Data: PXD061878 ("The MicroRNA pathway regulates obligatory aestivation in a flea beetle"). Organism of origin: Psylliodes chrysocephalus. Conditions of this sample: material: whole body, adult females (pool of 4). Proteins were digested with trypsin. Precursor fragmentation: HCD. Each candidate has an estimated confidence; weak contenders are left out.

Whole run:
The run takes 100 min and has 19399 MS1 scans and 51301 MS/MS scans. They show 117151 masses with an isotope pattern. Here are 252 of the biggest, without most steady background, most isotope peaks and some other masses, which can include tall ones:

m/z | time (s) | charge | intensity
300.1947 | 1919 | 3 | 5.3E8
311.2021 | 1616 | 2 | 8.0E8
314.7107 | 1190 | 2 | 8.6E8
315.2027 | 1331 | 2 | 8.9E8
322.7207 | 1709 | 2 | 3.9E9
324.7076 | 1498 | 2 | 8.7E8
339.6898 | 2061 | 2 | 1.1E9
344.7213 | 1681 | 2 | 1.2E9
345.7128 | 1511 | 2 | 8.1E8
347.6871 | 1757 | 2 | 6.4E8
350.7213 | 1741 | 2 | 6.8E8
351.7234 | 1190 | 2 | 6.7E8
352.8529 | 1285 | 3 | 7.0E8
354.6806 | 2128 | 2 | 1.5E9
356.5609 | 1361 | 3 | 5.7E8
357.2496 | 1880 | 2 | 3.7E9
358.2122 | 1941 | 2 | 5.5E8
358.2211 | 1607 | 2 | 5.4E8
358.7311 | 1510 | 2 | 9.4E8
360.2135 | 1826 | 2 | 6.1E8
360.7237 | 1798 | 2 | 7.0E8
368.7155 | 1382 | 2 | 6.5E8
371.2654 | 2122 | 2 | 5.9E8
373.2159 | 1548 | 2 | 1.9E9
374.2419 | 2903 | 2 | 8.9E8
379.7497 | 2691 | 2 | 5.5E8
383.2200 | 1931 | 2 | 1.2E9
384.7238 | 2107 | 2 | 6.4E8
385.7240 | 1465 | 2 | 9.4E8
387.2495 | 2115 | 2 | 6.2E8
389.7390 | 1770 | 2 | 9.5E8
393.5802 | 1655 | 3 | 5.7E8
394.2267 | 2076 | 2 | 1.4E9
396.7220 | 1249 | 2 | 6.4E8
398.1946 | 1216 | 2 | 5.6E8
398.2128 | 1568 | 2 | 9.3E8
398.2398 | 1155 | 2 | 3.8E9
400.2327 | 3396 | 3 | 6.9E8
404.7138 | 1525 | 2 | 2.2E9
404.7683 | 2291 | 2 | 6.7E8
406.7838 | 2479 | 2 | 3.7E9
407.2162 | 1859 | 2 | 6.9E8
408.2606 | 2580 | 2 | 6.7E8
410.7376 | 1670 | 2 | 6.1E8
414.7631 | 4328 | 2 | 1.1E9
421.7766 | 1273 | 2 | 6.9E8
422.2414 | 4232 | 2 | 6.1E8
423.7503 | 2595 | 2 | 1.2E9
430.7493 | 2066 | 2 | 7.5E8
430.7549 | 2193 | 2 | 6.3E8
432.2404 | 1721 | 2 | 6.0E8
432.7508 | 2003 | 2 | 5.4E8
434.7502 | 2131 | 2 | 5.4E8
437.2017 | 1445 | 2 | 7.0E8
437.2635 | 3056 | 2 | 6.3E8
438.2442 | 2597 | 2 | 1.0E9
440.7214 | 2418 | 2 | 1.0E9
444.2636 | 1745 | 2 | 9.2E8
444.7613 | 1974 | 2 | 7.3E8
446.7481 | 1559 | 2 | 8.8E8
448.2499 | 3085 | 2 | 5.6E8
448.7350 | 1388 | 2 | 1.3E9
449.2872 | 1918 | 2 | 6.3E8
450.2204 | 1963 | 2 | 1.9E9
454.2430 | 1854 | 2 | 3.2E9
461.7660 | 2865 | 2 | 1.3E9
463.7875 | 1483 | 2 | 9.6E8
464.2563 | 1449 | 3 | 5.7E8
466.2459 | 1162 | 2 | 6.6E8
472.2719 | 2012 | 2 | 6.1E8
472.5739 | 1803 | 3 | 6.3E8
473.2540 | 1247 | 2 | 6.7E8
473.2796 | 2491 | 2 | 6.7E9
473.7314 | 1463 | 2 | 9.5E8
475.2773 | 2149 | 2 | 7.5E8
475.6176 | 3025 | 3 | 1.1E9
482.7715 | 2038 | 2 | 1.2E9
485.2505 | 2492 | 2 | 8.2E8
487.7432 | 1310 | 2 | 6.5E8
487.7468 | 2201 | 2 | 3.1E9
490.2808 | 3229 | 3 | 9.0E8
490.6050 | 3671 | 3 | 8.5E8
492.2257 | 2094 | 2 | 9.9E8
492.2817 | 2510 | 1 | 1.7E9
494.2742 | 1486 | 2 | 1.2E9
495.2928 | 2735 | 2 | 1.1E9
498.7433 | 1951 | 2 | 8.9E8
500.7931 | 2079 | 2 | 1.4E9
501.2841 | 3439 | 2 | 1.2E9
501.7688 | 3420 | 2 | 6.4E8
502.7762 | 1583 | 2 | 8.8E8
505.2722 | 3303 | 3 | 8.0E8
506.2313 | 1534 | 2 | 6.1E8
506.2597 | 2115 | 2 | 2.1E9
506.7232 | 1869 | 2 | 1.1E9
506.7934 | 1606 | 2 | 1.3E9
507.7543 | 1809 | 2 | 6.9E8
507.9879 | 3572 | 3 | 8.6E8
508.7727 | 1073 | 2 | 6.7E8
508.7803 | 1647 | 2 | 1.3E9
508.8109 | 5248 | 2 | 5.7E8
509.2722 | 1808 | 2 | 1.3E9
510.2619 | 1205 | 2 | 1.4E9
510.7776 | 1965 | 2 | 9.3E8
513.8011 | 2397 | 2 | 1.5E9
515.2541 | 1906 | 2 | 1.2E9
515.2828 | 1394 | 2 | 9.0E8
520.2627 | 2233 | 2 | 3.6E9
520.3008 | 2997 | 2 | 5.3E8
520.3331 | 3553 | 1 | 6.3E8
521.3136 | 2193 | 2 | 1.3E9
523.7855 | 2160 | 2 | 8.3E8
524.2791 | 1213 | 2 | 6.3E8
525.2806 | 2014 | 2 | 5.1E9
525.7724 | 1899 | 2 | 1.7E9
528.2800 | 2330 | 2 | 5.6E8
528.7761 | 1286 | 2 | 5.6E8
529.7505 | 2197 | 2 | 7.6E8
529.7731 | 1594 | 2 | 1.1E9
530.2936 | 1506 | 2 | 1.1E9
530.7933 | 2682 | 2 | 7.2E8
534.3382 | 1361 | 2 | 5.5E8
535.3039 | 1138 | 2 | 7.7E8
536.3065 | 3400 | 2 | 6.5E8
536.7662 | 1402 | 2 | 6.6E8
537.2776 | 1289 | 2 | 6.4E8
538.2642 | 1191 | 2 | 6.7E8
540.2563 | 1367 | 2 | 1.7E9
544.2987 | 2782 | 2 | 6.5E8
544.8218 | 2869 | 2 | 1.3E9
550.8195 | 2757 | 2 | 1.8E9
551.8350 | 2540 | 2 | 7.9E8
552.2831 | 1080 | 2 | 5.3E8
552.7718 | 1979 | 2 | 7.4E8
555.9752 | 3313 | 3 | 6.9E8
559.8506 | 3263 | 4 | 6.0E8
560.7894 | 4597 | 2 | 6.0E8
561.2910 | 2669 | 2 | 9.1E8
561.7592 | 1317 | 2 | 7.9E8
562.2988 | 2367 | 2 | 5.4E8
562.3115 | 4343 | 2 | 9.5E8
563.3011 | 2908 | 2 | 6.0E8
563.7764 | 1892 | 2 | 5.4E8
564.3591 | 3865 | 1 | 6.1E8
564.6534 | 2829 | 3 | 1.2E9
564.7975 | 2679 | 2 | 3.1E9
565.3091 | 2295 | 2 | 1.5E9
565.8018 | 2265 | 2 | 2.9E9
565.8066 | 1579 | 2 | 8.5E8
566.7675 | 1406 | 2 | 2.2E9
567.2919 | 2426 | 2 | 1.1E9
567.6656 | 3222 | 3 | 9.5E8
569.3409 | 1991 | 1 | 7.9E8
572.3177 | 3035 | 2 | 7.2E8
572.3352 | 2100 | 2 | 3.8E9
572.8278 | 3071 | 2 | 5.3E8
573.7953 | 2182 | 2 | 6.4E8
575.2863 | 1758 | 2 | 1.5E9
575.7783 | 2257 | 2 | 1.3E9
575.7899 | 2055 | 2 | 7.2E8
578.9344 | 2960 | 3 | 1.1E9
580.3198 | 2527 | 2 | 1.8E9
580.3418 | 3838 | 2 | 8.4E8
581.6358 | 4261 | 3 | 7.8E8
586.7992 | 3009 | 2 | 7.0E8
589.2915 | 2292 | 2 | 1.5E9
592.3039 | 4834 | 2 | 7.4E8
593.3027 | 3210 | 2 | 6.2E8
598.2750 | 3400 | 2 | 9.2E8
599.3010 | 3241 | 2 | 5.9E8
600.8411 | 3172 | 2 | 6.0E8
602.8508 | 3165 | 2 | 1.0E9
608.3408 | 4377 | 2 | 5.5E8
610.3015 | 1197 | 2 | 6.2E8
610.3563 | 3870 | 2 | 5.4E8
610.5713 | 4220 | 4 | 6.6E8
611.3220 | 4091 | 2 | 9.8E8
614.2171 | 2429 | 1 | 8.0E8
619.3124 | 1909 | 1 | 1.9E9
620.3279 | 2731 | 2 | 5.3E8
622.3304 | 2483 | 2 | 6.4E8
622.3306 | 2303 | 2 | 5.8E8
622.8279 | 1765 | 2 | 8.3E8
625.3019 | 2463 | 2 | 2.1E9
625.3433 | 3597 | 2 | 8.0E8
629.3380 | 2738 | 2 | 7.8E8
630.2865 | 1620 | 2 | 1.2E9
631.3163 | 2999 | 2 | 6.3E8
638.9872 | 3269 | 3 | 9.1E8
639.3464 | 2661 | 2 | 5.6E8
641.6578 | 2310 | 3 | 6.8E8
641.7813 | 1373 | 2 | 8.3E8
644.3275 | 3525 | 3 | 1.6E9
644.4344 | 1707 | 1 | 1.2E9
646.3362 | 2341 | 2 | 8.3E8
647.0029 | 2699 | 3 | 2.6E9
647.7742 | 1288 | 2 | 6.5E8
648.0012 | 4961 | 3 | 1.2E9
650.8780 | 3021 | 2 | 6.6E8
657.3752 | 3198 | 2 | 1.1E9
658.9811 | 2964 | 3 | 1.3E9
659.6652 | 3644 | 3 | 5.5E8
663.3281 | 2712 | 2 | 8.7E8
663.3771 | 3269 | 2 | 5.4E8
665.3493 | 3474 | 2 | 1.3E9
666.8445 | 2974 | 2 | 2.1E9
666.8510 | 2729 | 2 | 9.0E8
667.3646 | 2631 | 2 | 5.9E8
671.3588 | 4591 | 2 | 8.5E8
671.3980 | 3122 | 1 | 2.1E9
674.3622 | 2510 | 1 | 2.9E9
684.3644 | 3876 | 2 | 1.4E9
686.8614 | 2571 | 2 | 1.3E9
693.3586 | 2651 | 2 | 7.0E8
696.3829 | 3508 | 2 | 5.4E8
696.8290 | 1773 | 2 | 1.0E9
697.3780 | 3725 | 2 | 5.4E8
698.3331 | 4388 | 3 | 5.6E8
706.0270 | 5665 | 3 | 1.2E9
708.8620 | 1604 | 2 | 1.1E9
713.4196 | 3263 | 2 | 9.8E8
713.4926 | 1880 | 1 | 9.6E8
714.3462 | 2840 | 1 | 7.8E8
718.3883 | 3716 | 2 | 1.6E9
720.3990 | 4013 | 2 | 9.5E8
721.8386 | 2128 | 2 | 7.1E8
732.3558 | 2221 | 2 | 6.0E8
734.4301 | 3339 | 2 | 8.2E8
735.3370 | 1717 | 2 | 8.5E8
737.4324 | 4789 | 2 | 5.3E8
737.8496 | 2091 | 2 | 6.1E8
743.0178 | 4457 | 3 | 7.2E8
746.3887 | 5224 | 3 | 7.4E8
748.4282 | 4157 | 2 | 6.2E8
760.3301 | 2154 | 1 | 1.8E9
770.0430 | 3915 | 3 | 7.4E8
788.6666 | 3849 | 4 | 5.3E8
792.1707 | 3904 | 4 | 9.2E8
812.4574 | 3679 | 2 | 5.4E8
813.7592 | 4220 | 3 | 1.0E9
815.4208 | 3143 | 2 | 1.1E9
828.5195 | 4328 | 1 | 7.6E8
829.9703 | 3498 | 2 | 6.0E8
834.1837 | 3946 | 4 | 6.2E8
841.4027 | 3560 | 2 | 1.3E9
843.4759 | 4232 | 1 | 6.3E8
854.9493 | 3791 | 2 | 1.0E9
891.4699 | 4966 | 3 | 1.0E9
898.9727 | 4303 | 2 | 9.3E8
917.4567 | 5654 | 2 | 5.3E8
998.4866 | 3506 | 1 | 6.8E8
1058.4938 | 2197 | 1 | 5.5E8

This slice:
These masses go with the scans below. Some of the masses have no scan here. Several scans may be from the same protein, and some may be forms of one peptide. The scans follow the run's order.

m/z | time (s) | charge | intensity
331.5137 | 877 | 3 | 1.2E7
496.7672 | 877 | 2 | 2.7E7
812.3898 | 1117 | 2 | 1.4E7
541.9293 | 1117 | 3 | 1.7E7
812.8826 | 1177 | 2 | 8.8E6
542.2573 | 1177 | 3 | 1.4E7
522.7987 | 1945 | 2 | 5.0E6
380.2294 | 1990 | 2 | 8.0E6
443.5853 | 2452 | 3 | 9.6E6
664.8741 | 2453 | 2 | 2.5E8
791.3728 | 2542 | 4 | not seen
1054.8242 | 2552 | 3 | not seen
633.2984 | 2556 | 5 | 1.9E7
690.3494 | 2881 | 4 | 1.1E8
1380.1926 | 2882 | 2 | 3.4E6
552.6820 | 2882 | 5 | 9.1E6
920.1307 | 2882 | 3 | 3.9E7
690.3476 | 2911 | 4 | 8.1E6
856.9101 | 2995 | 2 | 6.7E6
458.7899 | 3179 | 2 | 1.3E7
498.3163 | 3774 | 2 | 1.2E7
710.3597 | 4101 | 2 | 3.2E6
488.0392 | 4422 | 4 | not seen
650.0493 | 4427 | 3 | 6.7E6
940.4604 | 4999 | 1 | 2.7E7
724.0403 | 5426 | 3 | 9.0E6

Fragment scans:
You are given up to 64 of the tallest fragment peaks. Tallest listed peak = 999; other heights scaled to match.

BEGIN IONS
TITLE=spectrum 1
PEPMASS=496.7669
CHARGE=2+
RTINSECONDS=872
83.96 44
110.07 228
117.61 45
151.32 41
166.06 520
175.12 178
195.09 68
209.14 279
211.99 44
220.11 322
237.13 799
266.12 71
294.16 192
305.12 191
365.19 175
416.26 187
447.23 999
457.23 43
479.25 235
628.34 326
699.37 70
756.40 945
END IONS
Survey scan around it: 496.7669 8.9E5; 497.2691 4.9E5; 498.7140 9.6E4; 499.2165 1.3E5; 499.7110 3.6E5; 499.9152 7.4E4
Identified fragments: 175.12 y1, 416.26 y4, 628.34 y6, 699.37 y7, 756.40 y8, 447.23 y9^2+, 237.13 b2, 294.16 b3, 365.19 b4, 209.14 a2, 195.09 int(HG), 266.12 int(HGA), 110.07 imm(H)
Likeliest peptide: VHGAPDAAVR, probability 0.99
Protein: Superoxide dismutase [Cu-Zn] (PSYICH_LOCUS7006, A0A9P0CWJ3)

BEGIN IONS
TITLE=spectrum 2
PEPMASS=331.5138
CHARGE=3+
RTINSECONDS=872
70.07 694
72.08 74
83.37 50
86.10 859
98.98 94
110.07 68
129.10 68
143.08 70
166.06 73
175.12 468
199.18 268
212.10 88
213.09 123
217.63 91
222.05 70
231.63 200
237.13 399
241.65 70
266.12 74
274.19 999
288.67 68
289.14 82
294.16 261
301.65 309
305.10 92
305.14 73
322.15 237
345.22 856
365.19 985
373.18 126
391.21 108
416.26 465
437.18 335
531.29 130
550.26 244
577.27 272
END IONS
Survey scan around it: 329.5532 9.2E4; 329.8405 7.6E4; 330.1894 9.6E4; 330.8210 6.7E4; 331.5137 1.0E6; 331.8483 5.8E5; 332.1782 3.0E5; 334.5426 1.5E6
Same neutral mass as scan 1, at another charge and at about the same time. Recurring here: that scan's b2, b3, b4, y1 and y4.
Identified fragments: 175.12 y1, 274.19 y2, 345.22 y3, 416.26 y4, 531.29 y5, 237.13 b2, 294.16 b3, 365.19 b4, 231.63 b5^2+, 577.27 b6, 289.14 b6^2+, 143.08 int(AA), 213.09 int(PD), 266.12 int(HGA), 70.07 imm(P), 72.08 imm(V), 110.07 imm(H)
Likeliest peptide: VHGAPDAAVR, probability 0.99
Protein: Superoxide dismutase [Cu-Zn] (PSYICH_LOCUS7006, A0A9P0CWJ3)

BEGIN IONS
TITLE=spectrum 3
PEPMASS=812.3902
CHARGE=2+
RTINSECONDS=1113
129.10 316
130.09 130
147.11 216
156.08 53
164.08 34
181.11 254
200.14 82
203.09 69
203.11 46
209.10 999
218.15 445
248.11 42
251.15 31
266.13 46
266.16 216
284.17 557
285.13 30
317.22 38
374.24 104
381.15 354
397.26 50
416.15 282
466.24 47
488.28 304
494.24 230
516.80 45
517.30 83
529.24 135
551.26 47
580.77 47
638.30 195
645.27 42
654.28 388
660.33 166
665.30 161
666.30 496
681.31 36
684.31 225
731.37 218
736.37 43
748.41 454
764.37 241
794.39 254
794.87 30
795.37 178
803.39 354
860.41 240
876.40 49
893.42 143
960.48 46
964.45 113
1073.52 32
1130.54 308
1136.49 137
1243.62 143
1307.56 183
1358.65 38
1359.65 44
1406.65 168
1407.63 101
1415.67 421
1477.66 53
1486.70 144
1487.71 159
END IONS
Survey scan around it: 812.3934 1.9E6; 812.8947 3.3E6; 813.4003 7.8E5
Identified fragments: 147.11 y1, 218.15 y2, 317.22 y3, 374.24 y4, 488.28 y5, 660.33 y7, 731.37 y8, 860.41 y9, 1073.52 y11, 1130.54 y12, 1243.62 y13, 1358.65 y14, 1415.67 y15, 1486.70 y16, 209.10 b2, 266.13 b3, 381.15 b4, 494.24 b5, 551.26 b6, 665.30 b7, 764.37 b8, 893.42 b9, 964.45 b10, 1136.49 b12, 1307.56 b14, 654.28 b14^2+, 1477.66 b16, 129.10 y1-18, 130.09 y1-17, 200.14 y2-18, 248.11 b3-18, 645.27 b14-18^2+, 181.11 a2, 466.24 a5, 736.37 a8, 803.39 precursor-18^2+, 1359.65 y14 isotope, 1487.71 y16 isotope
Likeliest peptide: HAGDLGNVEAGDNGVAK, probability 0.99
Protein: Superoxide dismutase [Cu-Zn] (PSYICH_LOCUS7006, A0A9P0CWJ3)

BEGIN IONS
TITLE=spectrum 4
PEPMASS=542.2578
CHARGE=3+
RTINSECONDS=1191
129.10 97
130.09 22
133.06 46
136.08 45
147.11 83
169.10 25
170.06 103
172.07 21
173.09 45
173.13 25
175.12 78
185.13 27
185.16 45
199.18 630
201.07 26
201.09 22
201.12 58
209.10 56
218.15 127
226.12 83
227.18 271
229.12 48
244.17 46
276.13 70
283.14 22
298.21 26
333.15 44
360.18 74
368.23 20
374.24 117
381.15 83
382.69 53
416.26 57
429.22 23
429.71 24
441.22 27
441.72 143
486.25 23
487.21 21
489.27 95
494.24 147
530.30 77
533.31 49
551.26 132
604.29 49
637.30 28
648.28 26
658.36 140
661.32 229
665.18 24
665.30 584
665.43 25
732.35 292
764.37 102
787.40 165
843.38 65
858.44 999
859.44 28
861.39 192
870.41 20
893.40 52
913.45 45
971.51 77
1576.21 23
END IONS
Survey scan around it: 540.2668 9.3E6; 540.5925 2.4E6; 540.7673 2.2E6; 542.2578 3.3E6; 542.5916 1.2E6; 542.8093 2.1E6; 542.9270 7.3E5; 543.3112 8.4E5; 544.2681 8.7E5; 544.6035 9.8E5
Relative to scan 3, the neutral mass is about 0.99 Da heavier. Shared peaks include scan 3's b4, b5, b6, b7, b8, y1, y2 and y4. Shifted by that mass: that scan's y5 to 489.27, y7 to 661.32, y8 to 732.35, y9 to 861.39.
Identified fragments: 147.11 y1, 218.15 y2, 374.24 y4, 489.27 y5, 604.29 y6, 661.32 y7, 732.35 y8, 861.39 y9, 209.10 b2, 381.15 b4, 494.24 b5, 551.26 b6, 276.13 b6^2+, 665.30 b7, 333.15 b7^2+, 764.37 b8, 382.69 b8^2+, 129.10 y1-18, 130.09 y1-17, 201.12 y2-17, 843.38 y9-18, 648.28 b7-17, 637.30 a7, 172.07 int(GN), 173.09 int(EA-28), 201.09 int(EA), 229.12 int(DL)
Likeliest peptide: HAGDLGNVEAGDN(deam)GVAK, probability 0.99
Protein: Superoxide dismutase [Cu-Zn] (PSYICH_LOCUS7006, A0A9P0CWJ3)

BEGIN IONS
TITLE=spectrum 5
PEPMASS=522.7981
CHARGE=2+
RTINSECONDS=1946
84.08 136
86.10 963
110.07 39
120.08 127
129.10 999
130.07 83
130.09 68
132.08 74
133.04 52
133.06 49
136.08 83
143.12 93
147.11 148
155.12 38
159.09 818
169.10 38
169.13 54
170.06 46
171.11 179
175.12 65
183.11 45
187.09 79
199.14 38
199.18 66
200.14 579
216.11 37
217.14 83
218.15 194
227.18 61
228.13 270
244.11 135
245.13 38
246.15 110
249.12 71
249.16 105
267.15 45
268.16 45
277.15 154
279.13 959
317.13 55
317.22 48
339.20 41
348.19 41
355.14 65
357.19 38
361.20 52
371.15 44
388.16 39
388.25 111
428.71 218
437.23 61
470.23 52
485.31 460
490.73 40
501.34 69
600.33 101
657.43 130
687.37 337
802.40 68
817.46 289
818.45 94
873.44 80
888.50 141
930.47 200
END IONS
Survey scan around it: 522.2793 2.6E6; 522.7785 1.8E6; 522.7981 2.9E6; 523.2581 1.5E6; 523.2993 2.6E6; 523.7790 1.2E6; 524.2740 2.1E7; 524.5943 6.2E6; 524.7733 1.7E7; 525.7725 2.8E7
Identified fragments: 147.11 y1, 218.15 y2, 388.25 y4, 501.34 y5, 657.43 y7, 817.46 y8, 888.50 y9, 228.13 b2, 388.16 b3, 130.09 y1-17, 129.10 a1, 200.14 a2, 317.13 int(C(cam)GV), 84.08 imm(K-17), 86.10 imm(L/I), 133.04 imm(C(cam))
Likeliest peptide: (cam)-VAC(cam)GVIGLAK, probability 0.90
Protein: Superoxide dismutase [Cu-Zn] (PSYICH_LOCUS7006, A0A9P0CWJ3)

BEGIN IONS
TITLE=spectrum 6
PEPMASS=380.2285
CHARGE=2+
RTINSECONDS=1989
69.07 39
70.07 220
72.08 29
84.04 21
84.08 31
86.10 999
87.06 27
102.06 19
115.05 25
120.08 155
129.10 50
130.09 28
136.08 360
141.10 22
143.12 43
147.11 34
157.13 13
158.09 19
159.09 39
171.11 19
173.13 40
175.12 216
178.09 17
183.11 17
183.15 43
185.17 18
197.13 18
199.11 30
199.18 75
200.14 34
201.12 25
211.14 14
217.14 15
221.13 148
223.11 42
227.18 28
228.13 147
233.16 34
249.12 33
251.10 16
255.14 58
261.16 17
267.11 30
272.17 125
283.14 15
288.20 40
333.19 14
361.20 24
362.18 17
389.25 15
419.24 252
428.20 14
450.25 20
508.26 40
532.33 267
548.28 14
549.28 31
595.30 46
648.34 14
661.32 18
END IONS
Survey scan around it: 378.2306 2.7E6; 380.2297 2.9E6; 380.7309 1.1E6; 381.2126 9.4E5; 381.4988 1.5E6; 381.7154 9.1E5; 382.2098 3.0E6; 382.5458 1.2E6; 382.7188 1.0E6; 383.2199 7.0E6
Identified fragments: 175.12 y1, 272.17 y2, 419.24 y3, 532.33 y4, 115.05 b2, 228.13 b3, 158.09 y1-17, 255.14 y2-17, 87.06 a2, 200.14 a3, 143.12 int(GI-28), 171.11 int(GI), 199.18 int(IL-28), 227.18 int(IL), 233.16 int(LF-28), 261.16 int(LF), 70.07 imm(P), 86.10 imm(L/I), 120.08 imm(F)
Likeliest peptide: GGILFPR, probability 0.95
Protein: Beta-glucuronidase (PSYICH_LOCUS10093, A0A9P0CZL7)

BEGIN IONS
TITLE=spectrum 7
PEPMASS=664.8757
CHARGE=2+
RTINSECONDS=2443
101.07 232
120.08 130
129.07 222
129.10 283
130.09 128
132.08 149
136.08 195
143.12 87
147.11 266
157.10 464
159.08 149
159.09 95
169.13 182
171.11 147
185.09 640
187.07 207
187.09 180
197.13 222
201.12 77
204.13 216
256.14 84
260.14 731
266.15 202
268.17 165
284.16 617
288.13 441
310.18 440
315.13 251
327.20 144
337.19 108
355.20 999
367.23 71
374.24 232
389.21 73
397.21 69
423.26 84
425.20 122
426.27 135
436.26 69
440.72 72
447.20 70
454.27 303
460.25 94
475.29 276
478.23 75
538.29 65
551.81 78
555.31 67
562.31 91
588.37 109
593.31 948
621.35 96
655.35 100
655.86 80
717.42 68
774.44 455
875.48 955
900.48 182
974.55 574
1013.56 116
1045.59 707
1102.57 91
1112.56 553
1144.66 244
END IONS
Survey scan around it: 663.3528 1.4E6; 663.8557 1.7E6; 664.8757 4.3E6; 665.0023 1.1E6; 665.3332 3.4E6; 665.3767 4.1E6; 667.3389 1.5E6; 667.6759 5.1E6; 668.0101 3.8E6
Identified fragments: 147.11 y1, 204.13 y2, 374.24 y4, 475.29 y5, 588.37 y6, 774.44 y8, 875.48 y9, 974.55 y10, 1045.59 y11, 1144.66 y12, 621.35 y13^2+, 185.09 b2, 284.16 b3, 355.20 b4, 454.27 b5, 555.31 b6, 129.10 y1-18, 130.09 y1-17, 266.15 b3-18, 337.19 b4-18, 436.26 b5-18, 157.10 a2, 327.20 a4, 426.27 a5, 655.86 precursor-18^2+, 143.12 int(VA-28), 159.08 int(TG), 169.13 int(PV-28), 171.11 int(VA), 187.07 int(GE), 197.13 int(PV), 201.12 int(VT), 268.17 int(PVA), 367.23 int(PVAV)
Likeliest peptide: SPVAVTGEITGLGK, probability 0.99
Protein: Superoxide dismutase [Cu-Zn] (PSYICH_LOCUS7006, A0A9P0CWJ3)

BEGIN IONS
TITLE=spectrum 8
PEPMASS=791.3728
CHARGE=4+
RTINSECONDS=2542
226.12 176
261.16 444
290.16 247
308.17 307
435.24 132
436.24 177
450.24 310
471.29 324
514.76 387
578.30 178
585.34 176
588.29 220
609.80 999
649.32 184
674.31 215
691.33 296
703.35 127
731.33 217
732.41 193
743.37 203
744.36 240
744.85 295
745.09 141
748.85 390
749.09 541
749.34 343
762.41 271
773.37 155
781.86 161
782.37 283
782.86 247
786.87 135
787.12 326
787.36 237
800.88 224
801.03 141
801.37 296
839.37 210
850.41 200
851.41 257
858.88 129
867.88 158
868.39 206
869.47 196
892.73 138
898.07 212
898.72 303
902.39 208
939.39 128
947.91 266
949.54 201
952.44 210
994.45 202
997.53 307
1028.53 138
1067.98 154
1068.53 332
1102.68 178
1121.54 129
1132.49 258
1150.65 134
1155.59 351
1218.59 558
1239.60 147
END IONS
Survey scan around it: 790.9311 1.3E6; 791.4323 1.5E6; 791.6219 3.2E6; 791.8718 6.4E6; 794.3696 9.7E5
Identified fragments: 261.16 y2, 471.29 y4, 585.34 y5, 732.41 y6, 869.47 y7, 435.24 y7^2+, 997.53 y9, 1155.59 y11, 578.30 y11^2+, 743.37 y14^2+, 800.88 y15^2+, 851.41 y16^2+, 994.45 y19^2+, 1067.98 y20^2+, 1132.49 y21^2+, 801.03 y22^3+, 952.44 y26^3+, 748.85 y27^4+, 308.17 b3, 649.32 b6, 762.41 b7, 450.24 b8^2+, 514.76 b9^2+, 588.29 b10^2+, 674.31 b12^2+, 731.33 b13^2+, 781.86 b14^2+, 839.37 b15^2+, 867.88 b16^2+, 947.91 b17^2+, 898.07 b25^3+, 290.16 b3-18, 858.88 b16-18^2+, 939.39 b17-17^2+, 786.87 precursor-18^4+, 787.12 precursor-17^4+, 749.09 y27^4+ isotope, 782.37 b14^2+ isotope, 801.37 y22^3+ isotope, 868.39 b16^2+ isotope
Likeliest peptide: GLHGFHIHEFGDNTN(deam)GC(cam)ISAGAHFNPLNK, probability 0.99
Protein: Superoxide dismutase [Cu-Zn] (PSYICH_LOCUS7006, A0A9P0CWJ3)

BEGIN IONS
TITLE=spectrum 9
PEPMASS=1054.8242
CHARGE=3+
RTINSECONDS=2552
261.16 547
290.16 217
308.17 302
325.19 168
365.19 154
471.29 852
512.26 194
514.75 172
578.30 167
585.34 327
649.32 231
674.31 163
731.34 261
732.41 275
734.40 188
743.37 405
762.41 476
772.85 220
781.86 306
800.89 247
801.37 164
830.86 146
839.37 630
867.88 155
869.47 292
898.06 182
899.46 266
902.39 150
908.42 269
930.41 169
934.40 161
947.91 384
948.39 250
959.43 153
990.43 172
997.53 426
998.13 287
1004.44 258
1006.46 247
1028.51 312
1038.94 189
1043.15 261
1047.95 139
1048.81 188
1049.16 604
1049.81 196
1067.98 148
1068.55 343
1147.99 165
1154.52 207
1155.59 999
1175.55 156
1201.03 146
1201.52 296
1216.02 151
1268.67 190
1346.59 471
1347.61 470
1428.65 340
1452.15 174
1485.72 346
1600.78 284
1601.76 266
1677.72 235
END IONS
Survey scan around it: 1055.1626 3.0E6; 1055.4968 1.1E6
The same neutral mass as scan 8, at another charge and at about the same time. Shared peaks include scan 8's y6, y7, y9, y11, y11^2+, y14^2+, y15^2+ and y20^2+.
Identified fragments: 261.16 y2, 471.29 y4, 585.34 y5, 732.41 y6, 869.47 y7, 997.53 y9, 1068.55 y10, 1155.59 y11, 578.30 y11^2+, 1268.67 y12, 1485.72 y14, 743.37 y14^2+, 1600.78 y15, 800.89 y15^2+, 908.42 y17^2+, 1067.98 y20^2+, 1201.03 y22^2+, 998.13 y27^3+, 308.17 b3, 365.19 b4, 512.26 b5, 649.32 b6, 762.41 b7, 899.46 b8, 1028.51 b9, 514.75 b9^2+, 1347.61 b12, 674.31 b12^2+, 731.34 b13^2+, 781.86 b14^2+, 1677.72 b15, 839.37 b15^2+, 867.88 b16^2+, 947.91 b17^2+, 1004.44 b18^2+, 1047.95 b19^2+, 1216.02 b23^2+, 1346.59 b25^2+, 290.16 b3-18, 772.85 b14-18^2+, 830.86 b15-17^2+, 1038.94 b19-18^2+, 734.40 a7, 1048.81 precursor-18^3+, 1049.16 precursor-17^3+, 325.19 int(NPL)
Likeliest peptide: GLHGFHIHEFGDNTN(deam)GC(cam)ISAGAHFNPLNK, probability 0.99
Protein: Superoxide dismutase [Cu-Zn] (PSYICH_LOCUS7006, A0A9P0CWJ3)

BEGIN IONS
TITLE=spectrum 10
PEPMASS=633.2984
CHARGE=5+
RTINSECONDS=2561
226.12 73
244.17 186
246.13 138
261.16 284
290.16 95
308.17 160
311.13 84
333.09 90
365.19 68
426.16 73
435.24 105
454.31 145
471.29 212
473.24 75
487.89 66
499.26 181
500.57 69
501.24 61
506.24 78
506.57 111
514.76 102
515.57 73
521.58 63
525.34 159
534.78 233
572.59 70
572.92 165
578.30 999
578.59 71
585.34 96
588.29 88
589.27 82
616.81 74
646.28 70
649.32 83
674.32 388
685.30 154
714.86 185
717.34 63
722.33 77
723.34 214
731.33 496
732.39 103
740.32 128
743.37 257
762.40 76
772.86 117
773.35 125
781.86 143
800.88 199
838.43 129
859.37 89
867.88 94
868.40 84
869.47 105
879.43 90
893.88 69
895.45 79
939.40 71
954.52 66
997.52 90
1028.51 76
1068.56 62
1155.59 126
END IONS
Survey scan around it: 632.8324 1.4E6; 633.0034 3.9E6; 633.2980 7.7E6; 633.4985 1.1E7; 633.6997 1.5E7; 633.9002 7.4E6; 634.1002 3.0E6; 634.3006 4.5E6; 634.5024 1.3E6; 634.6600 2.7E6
Same neutral mass as scan 9, in a different charge state and at about the same time. Recurring here: scan 9's y6, y7, y9, y10, y11, y11^2+, y14^2+ and y15^2+.
Identified fragments: 261.16 y2, 471.29 y4, 585.34 y5, 732.39 y6, 869.47 y7, 435.24 y7^2+, 997.52 y9, 499.26 y9^2+, 1068.56 y10, 534.78 y10^2+, 1155.59 y11, 578.30 y11^2+, 714.86 y13^2+, 743.37 y14^2+, 800.88 y15^2+, 308.17 b3, 365.19 b4, 649.32 b6, 762.40 b7, 1028.51 b9, 514.76 b9^2+, 588.29 b10^2+, 616.81 b11^2+, 674.32 b12^2+, 731.33 b13^2+, 487.89 b13^3+, 781.86 b14^2+, 521.58 b14^3+, 867.88 b16^2+, 290.16 b3-18, 722.33 b13-18^2+, 772.86 b14-18^2+, 773.35 b14-17^2+, 859.37 b16-17^2+, 939.40 b17-17^2+, 333.09 int(N(deam)GC(cam))
Likeliest peptide: GLHGFHIHEFGDNTN(deam)GC(cam)ISAGAHFNPLNK, probability 0.98
Protein: Superoxide dismutase [Cu-Zn] (PSYICH_LOCUS7006, A0A9P0CWJ3)

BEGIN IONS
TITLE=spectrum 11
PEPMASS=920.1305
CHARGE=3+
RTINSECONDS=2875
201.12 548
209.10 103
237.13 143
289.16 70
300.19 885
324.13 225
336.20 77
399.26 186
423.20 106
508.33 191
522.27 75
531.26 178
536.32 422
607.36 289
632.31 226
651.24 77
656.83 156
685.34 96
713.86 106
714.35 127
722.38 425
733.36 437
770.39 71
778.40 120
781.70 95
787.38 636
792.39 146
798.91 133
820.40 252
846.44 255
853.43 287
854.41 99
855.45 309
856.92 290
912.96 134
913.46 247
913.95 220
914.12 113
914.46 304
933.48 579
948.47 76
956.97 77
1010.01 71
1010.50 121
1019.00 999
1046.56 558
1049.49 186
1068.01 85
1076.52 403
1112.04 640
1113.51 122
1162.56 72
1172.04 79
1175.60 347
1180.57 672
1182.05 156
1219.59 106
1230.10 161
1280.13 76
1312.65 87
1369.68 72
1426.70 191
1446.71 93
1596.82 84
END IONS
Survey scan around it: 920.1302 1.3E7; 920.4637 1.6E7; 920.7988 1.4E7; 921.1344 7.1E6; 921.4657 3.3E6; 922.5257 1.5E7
Identified fragments: 289.16 y3, 531.26 y6, 632.31 y7, 733.36 y8, 846.44 y9, 933.48 y10, 1046.56 y11, 1175.60 y12, 656.83 y13^2+, 1369.68 y14, 685.34 y14^2+, 1426.70 y15, 713.86 y15^2+, 770.39 y16^2+, 1596.82 y17, 798.91 y17^2+, 855.45 y18^2+, 912.96 y19^2+, 1019.00 y21^2+, 1076.52 y22^2+, 1112.04 y23^2+, 1180.57 y24^2+, 1230.10 y25^2+, 820.40 y25^3+, 853.43 y26^3+, 201.12 b2, 300.19 b3, 399.26 b4, 536.32 b5, 607.36 b6, 722.38 b7, 1049.49 b10, 1219.59 b12, 1446.71 b15, 792.39 b16^2+, 856.92 b17^2+, 913.46 b18^2+, 956.97 b19^2+, 1010.50 y21-17^2+, 1068.01 y22-17^2+, 1172.04 y24-17^2+, 508.33 a5, 914.12 precursor-18^3+, 914.46 precursor-17^3+, 209.10 int(HA), 237.13 int(VH), 324.13 int(HAD), 336.20 int(VVH), 423.20 int(VHAD)
Likeliest peptide: TVVVHADPDDLGLGGHELSLTTGNAGGR, probability 0.99
Protein: Superoxide dismutase [Cu-Zn] (PSYICH_LOCUS7006, A0A9P0CWJ3)

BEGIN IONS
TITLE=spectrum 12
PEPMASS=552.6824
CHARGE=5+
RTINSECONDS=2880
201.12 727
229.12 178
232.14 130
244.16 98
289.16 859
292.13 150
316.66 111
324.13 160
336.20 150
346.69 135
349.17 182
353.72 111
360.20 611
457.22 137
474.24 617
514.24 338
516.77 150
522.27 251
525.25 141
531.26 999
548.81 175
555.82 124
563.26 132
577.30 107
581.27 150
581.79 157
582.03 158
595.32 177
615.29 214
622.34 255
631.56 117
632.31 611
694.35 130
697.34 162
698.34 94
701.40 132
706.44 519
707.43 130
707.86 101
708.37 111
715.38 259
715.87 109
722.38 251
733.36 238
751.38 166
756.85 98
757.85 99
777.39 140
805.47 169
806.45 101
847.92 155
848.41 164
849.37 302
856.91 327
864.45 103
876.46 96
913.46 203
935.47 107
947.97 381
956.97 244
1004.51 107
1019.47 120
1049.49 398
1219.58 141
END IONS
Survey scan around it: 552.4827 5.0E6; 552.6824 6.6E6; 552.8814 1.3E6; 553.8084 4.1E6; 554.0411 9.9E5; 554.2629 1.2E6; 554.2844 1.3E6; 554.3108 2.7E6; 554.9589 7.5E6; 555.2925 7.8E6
Identified fragments: 232.14 y2, 289.16 y3, 360.20 y4, 474.24 y5, 531.26 y6, 632.31 y7, 316.66 y7^2+, 733.36 y8, 201.12 b2, 722.38 b7, 1049.49 b10, 525.25 b10^2+, 581.79 b11^2+, 856.91 b17^2+, 913.46 b18^2+, 956.97 b19^2+, 457.22 y5-17, 514.24 y6-17, 615.29 y7-17, 847.92 b17-18^2+, 947.97 b19-18^2+, 1004.51 b20-18^2+, 229.12 int(DL), 324.13 int(HAD), 336.20 int(VVH)
Likeliest peptide: TVVVHADPDDLGLGGHELSLTTGNAGGR with an M+1 precursor, probability 0.99
Protein: Superoxide dismutase [Cu-Zn] (PSYICH_LOCUS7006, A0A9P0CWJ3)

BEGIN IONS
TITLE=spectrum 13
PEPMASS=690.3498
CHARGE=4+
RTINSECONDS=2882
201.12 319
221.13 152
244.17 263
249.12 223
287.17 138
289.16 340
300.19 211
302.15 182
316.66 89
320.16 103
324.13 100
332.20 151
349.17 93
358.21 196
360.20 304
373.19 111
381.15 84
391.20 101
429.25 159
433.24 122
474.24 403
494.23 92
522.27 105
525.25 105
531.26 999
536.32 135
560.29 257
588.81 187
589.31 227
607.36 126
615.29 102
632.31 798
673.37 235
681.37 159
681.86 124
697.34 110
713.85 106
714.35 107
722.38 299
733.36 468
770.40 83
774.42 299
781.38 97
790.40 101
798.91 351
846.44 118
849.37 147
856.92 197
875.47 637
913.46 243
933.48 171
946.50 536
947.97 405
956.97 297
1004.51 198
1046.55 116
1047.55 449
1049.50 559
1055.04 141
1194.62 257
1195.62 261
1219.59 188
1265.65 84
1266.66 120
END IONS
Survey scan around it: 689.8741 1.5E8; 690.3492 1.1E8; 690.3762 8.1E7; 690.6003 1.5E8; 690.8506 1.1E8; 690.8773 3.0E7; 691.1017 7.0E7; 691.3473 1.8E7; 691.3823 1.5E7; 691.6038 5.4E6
The same neutral mass as scan 11, in a different charge state and at about the same time. The peaks in common include scan 11's y7, y8, y9, y10, y11, y15^2+, y16^2+ and y17^2+.
Identified fragments: 289.16 y3, 360.20 y4, 474.24 y5, 531.26 y6, 632.31 y7, 316.66 y7^2+, 733.36 y8, 846.44 y9, 933.48 y10, 1046.55 y11, 713.85 y15^2+, 770.40 y16^2+, 798.91 y17^2+, 201.12 b2, 300.19 b3, 536.32 b5, 607.36 b6, 722.38 b7, 1049.50 b10, 525.25 b10^2+, 1219.59 b12, 856.92 b17^2+, 913.46 b18^2+, 956.97 b19^2+, 615.29 y7-17, 790.40 y17-17^2+, 947.97 b19-18^2+, 1004.51 b20-18^2+, 1055.04 b21-18^2+, 324.13 int(HAD), 381.15 int(GGHE), 714.35 y15^2+ isotope
Likeliest peptide: TVVVHADPDDLGLGGHELSLTTGNAGGR, probability 0.99
Protein: Superoxide dismutase [Cu-Zn] (PSYICH_LOCUS7006, A0A9P0CWJ3)

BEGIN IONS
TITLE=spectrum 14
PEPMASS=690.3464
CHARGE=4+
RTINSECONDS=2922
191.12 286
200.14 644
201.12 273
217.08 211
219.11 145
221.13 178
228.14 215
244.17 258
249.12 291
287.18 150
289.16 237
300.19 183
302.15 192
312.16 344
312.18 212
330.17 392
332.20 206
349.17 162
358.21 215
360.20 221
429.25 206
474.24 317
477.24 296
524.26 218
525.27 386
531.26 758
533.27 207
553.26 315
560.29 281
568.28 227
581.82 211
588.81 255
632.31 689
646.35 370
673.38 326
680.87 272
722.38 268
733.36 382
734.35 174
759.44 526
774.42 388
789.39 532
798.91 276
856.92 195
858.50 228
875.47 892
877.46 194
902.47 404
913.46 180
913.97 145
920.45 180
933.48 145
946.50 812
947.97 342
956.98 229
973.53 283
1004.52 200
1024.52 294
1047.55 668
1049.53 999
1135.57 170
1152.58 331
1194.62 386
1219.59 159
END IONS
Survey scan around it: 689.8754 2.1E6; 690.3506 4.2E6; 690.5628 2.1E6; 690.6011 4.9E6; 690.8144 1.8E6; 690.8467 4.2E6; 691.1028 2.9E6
Same neutral mass as scan 11, in a different charge state. Recurring here: that scan's b18^2+, b19^2+, y3, y6, y7, y8, y10 and y17^2+.
Identified fragments: 289.16 y3, 360.20 y4, 474.24 y5, 531.26 y6, 632.31 y7, 733.36 y8, 933.48 y10, 798.91 y17^2+, 201.12 b2, 300.19 b3, 722.38 b7, 1219.59 b12, 856.92 b17^2+, 913.46 b18^2+, 956.98 b19^2+, 947.97 b19-18^2+, 1004.52 b20-18^2+, 228.14 int(GLG), 312.16 int(ELS-18), 330.17 int(ELS)
Likeliest peptide: TVVVHADPDDLGLGGHELSLTTGNAGGR, probability 0.99
Protein: Superoxide dismutase [Cu-Zn] (PSYICH_LOCUS7006, A0A9P0CWJ3)

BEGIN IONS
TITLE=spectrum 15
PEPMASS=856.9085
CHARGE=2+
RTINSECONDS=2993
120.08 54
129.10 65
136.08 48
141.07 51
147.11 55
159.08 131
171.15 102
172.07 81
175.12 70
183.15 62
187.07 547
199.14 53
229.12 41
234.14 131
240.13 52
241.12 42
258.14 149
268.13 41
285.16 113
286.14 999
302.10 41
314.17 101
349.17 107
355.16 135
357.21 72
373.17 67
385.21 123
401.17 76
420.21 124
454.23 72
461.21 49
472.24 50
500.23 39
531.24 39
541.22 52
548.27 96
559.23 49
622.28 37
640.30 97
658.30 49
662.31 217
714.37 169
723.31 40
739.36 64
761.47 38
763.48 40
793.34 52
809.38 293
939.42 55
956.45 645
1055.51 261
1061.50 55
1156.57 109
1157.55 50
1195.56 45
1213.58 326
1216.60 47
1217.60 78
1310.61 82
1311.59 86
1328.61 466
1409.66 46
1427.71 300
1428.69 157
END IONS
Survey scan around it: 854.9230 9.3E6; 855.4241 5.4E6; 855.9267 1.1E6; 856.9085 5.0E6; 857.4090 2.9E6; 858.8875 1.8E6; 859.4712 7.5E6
Identified fragments: 147.11 y1, 234.14 y2, 349.17 y3, 420.21 y4, 548.27 y5, 662.31 y6, 809.38 y7, 956.45 y8, 1055.51 y9, 1156.57 y10, 1213.58 y11, 1328.61 y12, 187.07 b2, 286.14 b3, 385.21 b4, 500.23 b5, 658.30 b7, 129.10 y1-18, 531.24 y5-17, 939.42 y8-17, 1310.61 y12-18, 1311.59 y12-17, 1409.66 y13-18, 268.13 b3-18, 640.30 b7-18, 739.36 b8-18, 159.08 a2, 258.14 a3, 357.21 a4, 472.24 a5, 171.15 int(VV-28), 199.14 int(VV), 229.12 int(EV), 314.17 int(VVN(deam)), 373.17 int(VN(deam)GT), 120.08 imm(F)
Likeliest peptide: GEVVN(deam)GTVFFNQADSK, probability 0.99
Protein: Superoxide dismutase [Cu-Zn] (PSYICH_LOCUS7006, A0A9P0CWJ3)

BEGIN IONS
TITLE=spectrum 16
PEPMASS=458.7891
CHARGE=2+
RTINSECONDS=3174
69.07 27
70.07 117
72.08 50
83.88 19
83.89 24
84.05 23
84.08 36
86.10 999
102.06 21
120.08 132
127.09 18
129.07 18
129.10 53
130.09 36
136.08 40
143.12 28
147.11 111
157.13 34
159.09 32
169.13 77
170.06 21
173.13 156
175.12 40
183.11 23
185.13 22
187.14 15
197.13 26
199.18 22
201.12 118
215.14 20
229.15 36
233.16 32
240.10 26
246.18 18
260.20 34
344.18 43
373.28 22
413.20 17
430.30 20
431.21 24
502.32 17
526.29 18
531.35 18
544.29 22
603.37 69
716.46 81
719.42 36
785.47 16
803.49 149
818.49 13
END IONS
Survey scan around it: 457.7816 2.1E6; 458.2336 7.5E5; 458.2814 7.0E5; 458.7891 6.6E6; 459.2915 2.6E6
Identified fragments: 147.11 y1, 260.20 y2, 373.28 y3, 603.37 y5, 716.46 y6, 803.49 y7, 201.12 b2, 544.29 b5, 129.10 y1-18, 130.09 y1-17, 785.47 y7-18, 183.11 b2-18, 526.29 b5-18, 173.13 a2, 187.14 int(LT-28), 197.13 int(LT-18), 215.14 int(LT), 344.18 int(LTE), 431.21 int(SLTE), 84.05 imm(E-18), 84.08 imm(K-17), 86.10 imm(L/I), 102.06 imm(E)
Likeliest peptide: ISLTELIK, probability 0.99
Protein: Beta-glucuronidase (PSYICH_LOCUS10093, A0A9P0CZL7)

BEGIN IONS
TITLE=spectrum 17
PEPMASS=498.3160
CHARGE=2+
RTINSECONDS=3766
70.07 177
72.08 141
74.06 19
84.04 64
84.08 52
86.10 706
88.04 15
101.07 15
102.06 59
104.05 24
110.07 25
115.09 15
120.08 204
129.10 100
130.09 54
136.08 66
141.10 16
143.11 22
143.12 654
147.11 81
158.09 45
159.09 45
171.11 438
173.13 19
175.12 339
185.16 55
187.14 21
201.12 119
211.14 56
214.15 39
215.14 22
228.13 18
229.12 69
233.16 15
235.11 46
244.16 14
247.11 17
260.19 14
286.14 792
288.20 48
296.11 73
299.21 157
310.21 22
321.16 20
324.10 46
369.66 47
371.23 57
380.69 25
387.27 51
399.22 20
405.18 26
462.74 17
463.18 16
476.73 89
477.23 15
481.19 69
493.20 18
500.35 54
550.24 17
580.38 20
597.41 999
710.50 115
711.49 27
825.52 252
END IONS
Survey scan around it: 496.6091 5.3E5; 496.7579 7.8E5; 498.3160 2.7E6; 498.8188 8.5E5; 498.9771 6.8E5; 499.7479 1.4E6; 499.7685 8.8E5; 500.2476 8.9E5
Identified fragments: 175.12 y1, 288.20 y2, 387.27 y3, 500.35 y4, 597.41 y5, 299.21 y5^2+, 710.50 y6, 825.52 y7, 171.11 b2, 286.14 b3, 399.22 b4, 158.09 y1-17, 580.38 y5-17, 143.12 a2, 371.23 a4, 201.12 int(LD-28), 211.14 int(LP), 229.12 int(LD), 310.21 int(PLV), 70.07 imm(P), 72.08 imm(V), 86.10 imm(L/I), 88.04 imm(D)
Likeliest peptide: GLDLPLVIR, probability 0.99
Protein: Beta-glucuronidase (PSYICH_LOCUS10093, A0A9P0CZL7)

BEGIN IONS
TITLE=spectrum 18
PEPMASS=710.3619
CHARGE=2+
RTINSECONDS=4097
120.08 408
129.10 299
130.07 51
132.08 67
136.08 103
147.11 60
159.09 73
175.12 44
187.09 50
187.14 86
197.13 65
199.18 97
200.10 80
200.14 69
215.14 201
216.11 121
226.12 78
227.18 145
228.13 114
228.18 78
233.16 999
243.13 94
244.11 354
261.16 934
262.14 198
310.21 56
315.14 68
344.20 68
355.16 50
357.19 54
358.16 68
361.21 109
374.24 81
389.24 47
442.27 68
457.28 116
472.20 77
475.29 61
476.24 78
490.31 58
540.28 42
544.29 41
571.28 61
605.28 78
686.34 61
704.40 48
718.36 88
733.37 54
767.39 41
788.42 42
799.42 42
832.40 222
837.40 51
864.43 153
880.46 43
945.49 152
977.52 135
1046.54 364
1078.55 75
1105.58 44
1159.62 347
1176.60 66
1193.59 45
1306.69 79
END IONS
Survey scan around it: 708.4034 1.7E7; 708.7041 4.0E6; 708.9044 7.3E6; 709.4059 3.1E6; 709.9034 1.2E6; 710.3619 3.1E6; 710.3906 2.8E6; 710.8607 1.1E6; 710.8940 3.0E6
Identified fragments: 147.11 y1, 389.24 y3, 704.40 y6, 864.43 y7, 977.52 y8, 1105.58 y9, 1176.60 y10, 244.11 b2, 315.14 b3, 129.10 y1-18, 344.20 y6-17^2+, 544.29 y9-18^2+, 216.11 a2, 159.09 imm(W)
Likeliest peptide: GWAQIC(cam)AMLLEK, probability 0.99
Protein: 26S proteasome non-ATPase regulatory subunit 10 (PSYICH_LOCUS11088, A0A9P0D343)

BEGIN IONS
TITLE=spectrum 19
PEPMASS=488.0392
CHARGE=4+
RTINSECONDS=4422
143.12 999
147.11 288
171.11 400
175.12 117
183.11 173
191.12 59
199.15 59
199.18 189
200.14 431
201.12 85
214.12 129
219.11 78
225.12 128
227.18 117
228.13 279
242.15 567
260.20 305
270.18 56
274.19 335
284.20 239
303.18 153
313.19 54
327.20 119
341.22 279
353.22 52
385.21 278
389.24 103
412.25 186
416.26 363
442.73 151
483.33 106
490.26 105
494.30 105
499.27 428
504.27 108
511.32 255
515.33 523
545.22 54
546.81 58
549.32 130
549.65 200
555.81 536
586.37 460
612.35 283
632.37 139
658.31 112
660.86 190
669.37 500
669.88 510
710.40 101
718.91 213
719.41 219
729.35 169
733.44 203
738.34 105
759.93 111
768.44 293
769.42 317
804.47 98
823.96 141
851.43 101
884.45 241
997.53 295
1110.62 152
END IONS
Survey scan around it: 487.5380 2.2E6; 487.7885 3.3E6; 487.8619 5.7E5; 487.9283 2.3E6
Identified fragments: 147.11 y1, 260.20 y2, 389.24 y3, 504.27 y4, 632.37 y5, 769.42 y6, 385.21 y6^2+, 884.45 y7, 442.73 y7^2+, 997.53 y8, 499.27 y8^2+, 1110.62 y9, 555.81 y9^2+, 612.35 y10^2+, 669.37 y11^2+, 718.91 y12^2+, 768.44 y13^2+, 171.11 b2, 284.20 b3, 412.25 b4, 511.32 b5, 490.26 y8-18^2+, 546.81 y9-18^2+, 660.86 y11-17^2+, 710.40 y12-17^2+, 759.93 y13-17^2+, 823.96 y14-17^2+, 494.30 b5-17, 143.12 a2, 483.33 a5, 199.15 int(VV), 199.18 int(LL-28), 200.14 int(QV-28), 214.12 int(VN), 227.18 int(LL), 228.13 int(QV), 242.15 int(LQ), 313.19 int(VVN), 327.20 int(QVV), 341.22 int(LQV), 669.88 y11^2+ isotope, 719.41 y12^2+ isotope
Likeliest peptide: GLLQVVNLLLDHKDELK with an M+2 precursor, probability 0.99
Protein: 26S proteasome non-ATPase regulatory subunit 10 (PSYICH_LOCUS11088, A0A9P0D343)

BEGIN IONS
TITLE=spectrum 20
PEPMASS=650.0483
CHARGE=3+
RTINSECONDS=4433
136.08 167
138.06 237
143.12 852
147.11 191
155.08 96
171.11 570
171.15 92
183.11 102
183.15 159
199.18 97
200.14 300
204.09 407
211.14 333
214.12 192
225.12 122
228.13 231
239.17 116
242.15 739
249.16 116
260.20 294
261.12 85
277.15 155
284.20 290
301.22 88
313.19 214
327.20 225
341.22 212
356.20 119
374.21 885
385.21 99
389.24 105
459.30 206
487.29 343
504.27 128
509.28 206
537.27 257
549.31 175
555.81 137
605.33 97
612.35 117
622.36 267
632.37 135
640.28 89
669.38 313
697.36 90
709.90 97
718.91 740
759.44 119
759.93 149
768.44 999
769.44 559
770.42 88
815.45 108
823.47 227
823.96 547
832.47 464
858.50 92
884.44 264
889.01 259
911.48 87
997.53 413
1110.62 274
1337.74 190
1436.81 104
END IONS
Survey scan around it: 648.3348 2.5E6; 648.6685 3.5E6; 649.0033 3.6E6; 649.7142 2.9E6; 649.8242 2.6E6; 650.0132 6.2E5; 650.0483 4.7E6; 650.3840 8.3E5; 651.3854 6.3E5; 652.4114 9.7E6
Identified fragments: 147.11 y1, 260.20 y2, 389.24 y3, 504.27 y4, 632.37 y5, 385.21 y6^2+, 884.44 y7, 997.53 y8, 1110.62 y9, 555.81 y9^2+, 612.35 y10^2+, 1337.74 y11, 669.38 y11^2+, 1436.81 y12, 718.91 y12^2+, 768.44 y13^2+, 832.47 y14^2+, 889.01 y15^2+, 171.11 b2, 284.20 b3, 709.90 y12-18^2+, 759.44 y13-18^2+, 759.93 y13-17^2+, 823.47 y14-18^2+, 823.96 y14-17^2+, 143.12 a2, 200.14 int(QV-28), 214.12 int(VN), 228.13 int(QV), 242.15 int(LQ), 313.19 int(VVN), 327.20 int(QVV), 341.22 int(LQV)
Likeliest peptide: GLLQVVNLLLDHKDELK with an M+1 precursor, probability 0.99
Protein: 26S proteasome non-ATPase regulatory subunit 10 (PSYICH_LOCUS11088, A0A9P0D343)

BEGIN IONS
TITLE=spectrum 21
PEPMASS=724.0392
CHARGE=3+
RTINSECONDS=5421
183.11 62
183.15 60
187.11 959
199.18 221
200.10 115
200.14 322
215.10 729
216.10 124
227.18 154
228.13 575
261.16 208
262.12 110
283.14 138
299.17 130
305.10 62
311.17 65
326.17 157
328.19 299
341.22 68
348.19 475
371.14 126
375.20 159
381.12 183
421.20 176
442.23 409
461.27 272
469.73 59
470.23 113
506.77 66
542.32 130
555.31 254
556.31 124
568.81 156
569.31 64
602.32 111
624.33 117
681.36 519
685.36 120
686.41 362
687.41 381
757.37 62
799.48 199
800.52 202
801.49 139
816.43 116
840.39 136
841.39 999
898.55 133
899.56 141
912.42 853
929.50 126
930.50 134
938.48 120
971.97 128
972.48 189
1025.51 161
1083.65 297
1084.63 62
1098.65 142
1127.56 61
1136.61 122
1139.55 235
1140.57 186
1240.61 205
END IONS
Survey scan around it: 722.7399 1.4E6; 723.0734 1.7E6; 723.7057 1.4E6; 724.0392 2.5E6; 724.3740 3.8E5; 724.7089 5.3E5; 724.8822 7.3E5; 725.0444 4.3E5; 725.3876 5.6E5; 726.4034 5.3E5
Identified fragments: none
Likeliest peptide: no confident match

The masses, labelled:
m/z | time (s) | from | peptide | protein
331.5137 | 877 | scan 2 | VHGAPDAAVR | Superoxide dismutase [Cu-Zn] (A0A9P0CWJ3)
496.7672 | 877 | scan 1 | VHGAPDAAVR | Superoxide dismutase [Cu-Zn] (A0A9P0CWJ3)
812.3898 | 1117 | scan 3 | HAGDLGNVEAGDNGVAK | Superoxide dismutase [Cu-Zn] (A0A9P0CWJ3)
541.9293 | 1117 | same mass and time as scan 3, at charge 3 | HAGDLGNVEAGDNGVAK | Superoxide dismutase [Cu-Zn] (A0A9P0CWJ3)
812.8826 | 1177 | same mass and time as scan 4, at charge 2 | HAGDLGNVEAGDN(deam)GVAK | Superoxide dismutase [Cu-Zn] (A0A9P0CWJ3)
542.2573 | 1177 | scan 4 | HAGDLGNVEAGDN(deam)GVAK | Superoxide dismutase [Cu-Zn] (A0A9P0CWJ3)
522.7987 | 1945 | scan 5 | (cam)-VAC(cam)GVIGLAK | Superoxide dismutase [Cu-Zn] (A0A9P0CWJ3)
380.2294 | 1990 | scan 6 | GGILFPR | Beta-glucuronidase (A0A9P0CZL7)
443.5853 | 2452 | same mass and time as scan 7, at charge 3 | SPVAVTGEITGLGK | Superoxide dismutase [Cu-Zn] (A0A9P0CWJ3)
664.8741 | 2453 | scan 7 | SPVAVTGEITGLGK | Superoxide dismutase [Cu-Zn] (A0A9P0CWJ3)
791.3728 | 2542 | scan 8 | GLHGFHIHEFGDNTN(deam)GC(cam)ISAGAHFNPLNK | Superoxide dismutase [Cu-Zn] (A0A9P0CWJ3)
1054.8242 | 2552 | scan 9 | GLHGFHIHEFGDNTN(deam)GC(cam)ISAGAHFNPLNK | Superoxide dismutase [Cu-Zn] (A0A9P0CWJ3)
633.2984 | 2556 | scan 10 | GLHGFHIHEFGDNTN(deam)GC(cam)ISAGAHFNPLNK | Superoxide dismutase [Cu-Zn] (A0A9P0CWJ3)
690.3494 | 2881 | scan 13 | TVVVHADPDDLGLGGHELSLTTGNAGGR | Superoxide dismutase [Cu-Zn] (A0A9P0CWJ3)
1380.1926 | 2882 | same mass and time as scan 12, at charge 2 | TVVVHADPDDLGLGGHELSLTTGNAGGR with an M+1 precursor | Superoxide dismutase [Cu-Zn] (A0A9P0CWJ3)
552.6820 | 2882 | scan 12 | TVVVHADPDDLGLGGHELSLTTGNAGGR with an M+1 precursor | Superoxide dismutase [Cu-Zn] (A0A9P0CWJ3)
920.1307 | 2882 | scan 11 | TVVVHADPDDLGLGGHELSLTTGNAGGR | Superoxide dismutase [Cu-Zn] (A0A9P0CWJ3)
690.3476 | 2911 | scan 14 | TVVVHADPDDLGLGGHELSLTTGNAGGR | Superoxide dismutase [Cu-Zn] (A0A9P0CWJ3)
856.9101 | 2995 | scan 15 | GEVVN(deam)GTVFFNQADSK | Superoxide dismutase [Cu-Zn] (A0A9P0CWJ3)
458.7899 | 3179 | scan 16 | ISLTELIK | Beta-glucuronidase (A0A9P0CZL7)
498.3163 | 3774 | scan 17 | GLDLPLVIR | Beta-glucuronidase (A0A9P0CZL7)
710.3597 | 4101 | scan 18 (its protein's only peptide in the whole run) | GWAQIC(cam)AMLLEK | 26S proteasome non-ATPase regulatory subunit 10 (A0A9P0D343) (rests on one peptide)
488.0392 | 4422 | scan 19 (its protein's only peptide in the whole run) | GLLQVVNLLLDHKDELK with an M+2 precursor | 26S proteasome non-ATPase regulatory subunit 10 (A0A9P0D343) (rests on one peptide)
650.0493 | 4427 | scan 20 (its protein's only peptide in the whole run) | GLLQVVNLLLDHKDELK with an M+1 precursor | 26S proteasome non-ATPase regulatory subunit 10 (A0A9P0D343) (rests on one peptide)
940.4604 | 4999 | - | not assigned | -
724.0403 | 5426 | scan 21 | not assigned | -

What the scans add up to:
- Scans 1, 2, 3, 4, 5, 7, 8, 9, 10, 11, 12, 13, 14 and 15: 7 peptides of Superoxide dismutase [Cu-Zn] (PSYICH_LOCUS7006, A0A9P0CWJ3). These scans cover residues 11-96 and 116-153 of its 154 residues.
- Scans 6, 16 and 17: 3 peptides of Beta-glucuronidase (PSYICH_LOCUS10093, A0A9P0CZL7). These scans cover residues 22-28, 352-360 and 417-424 of its 648 residues.
- Scans 18, 19 and 20: 2 peptides of 26S proteasome non-ATPase regulatory subunit 10 (PSYICH_LOCUS11088, A0A9P0D343). These scans cover residues 113-124 and 146-162 of its 224 residues.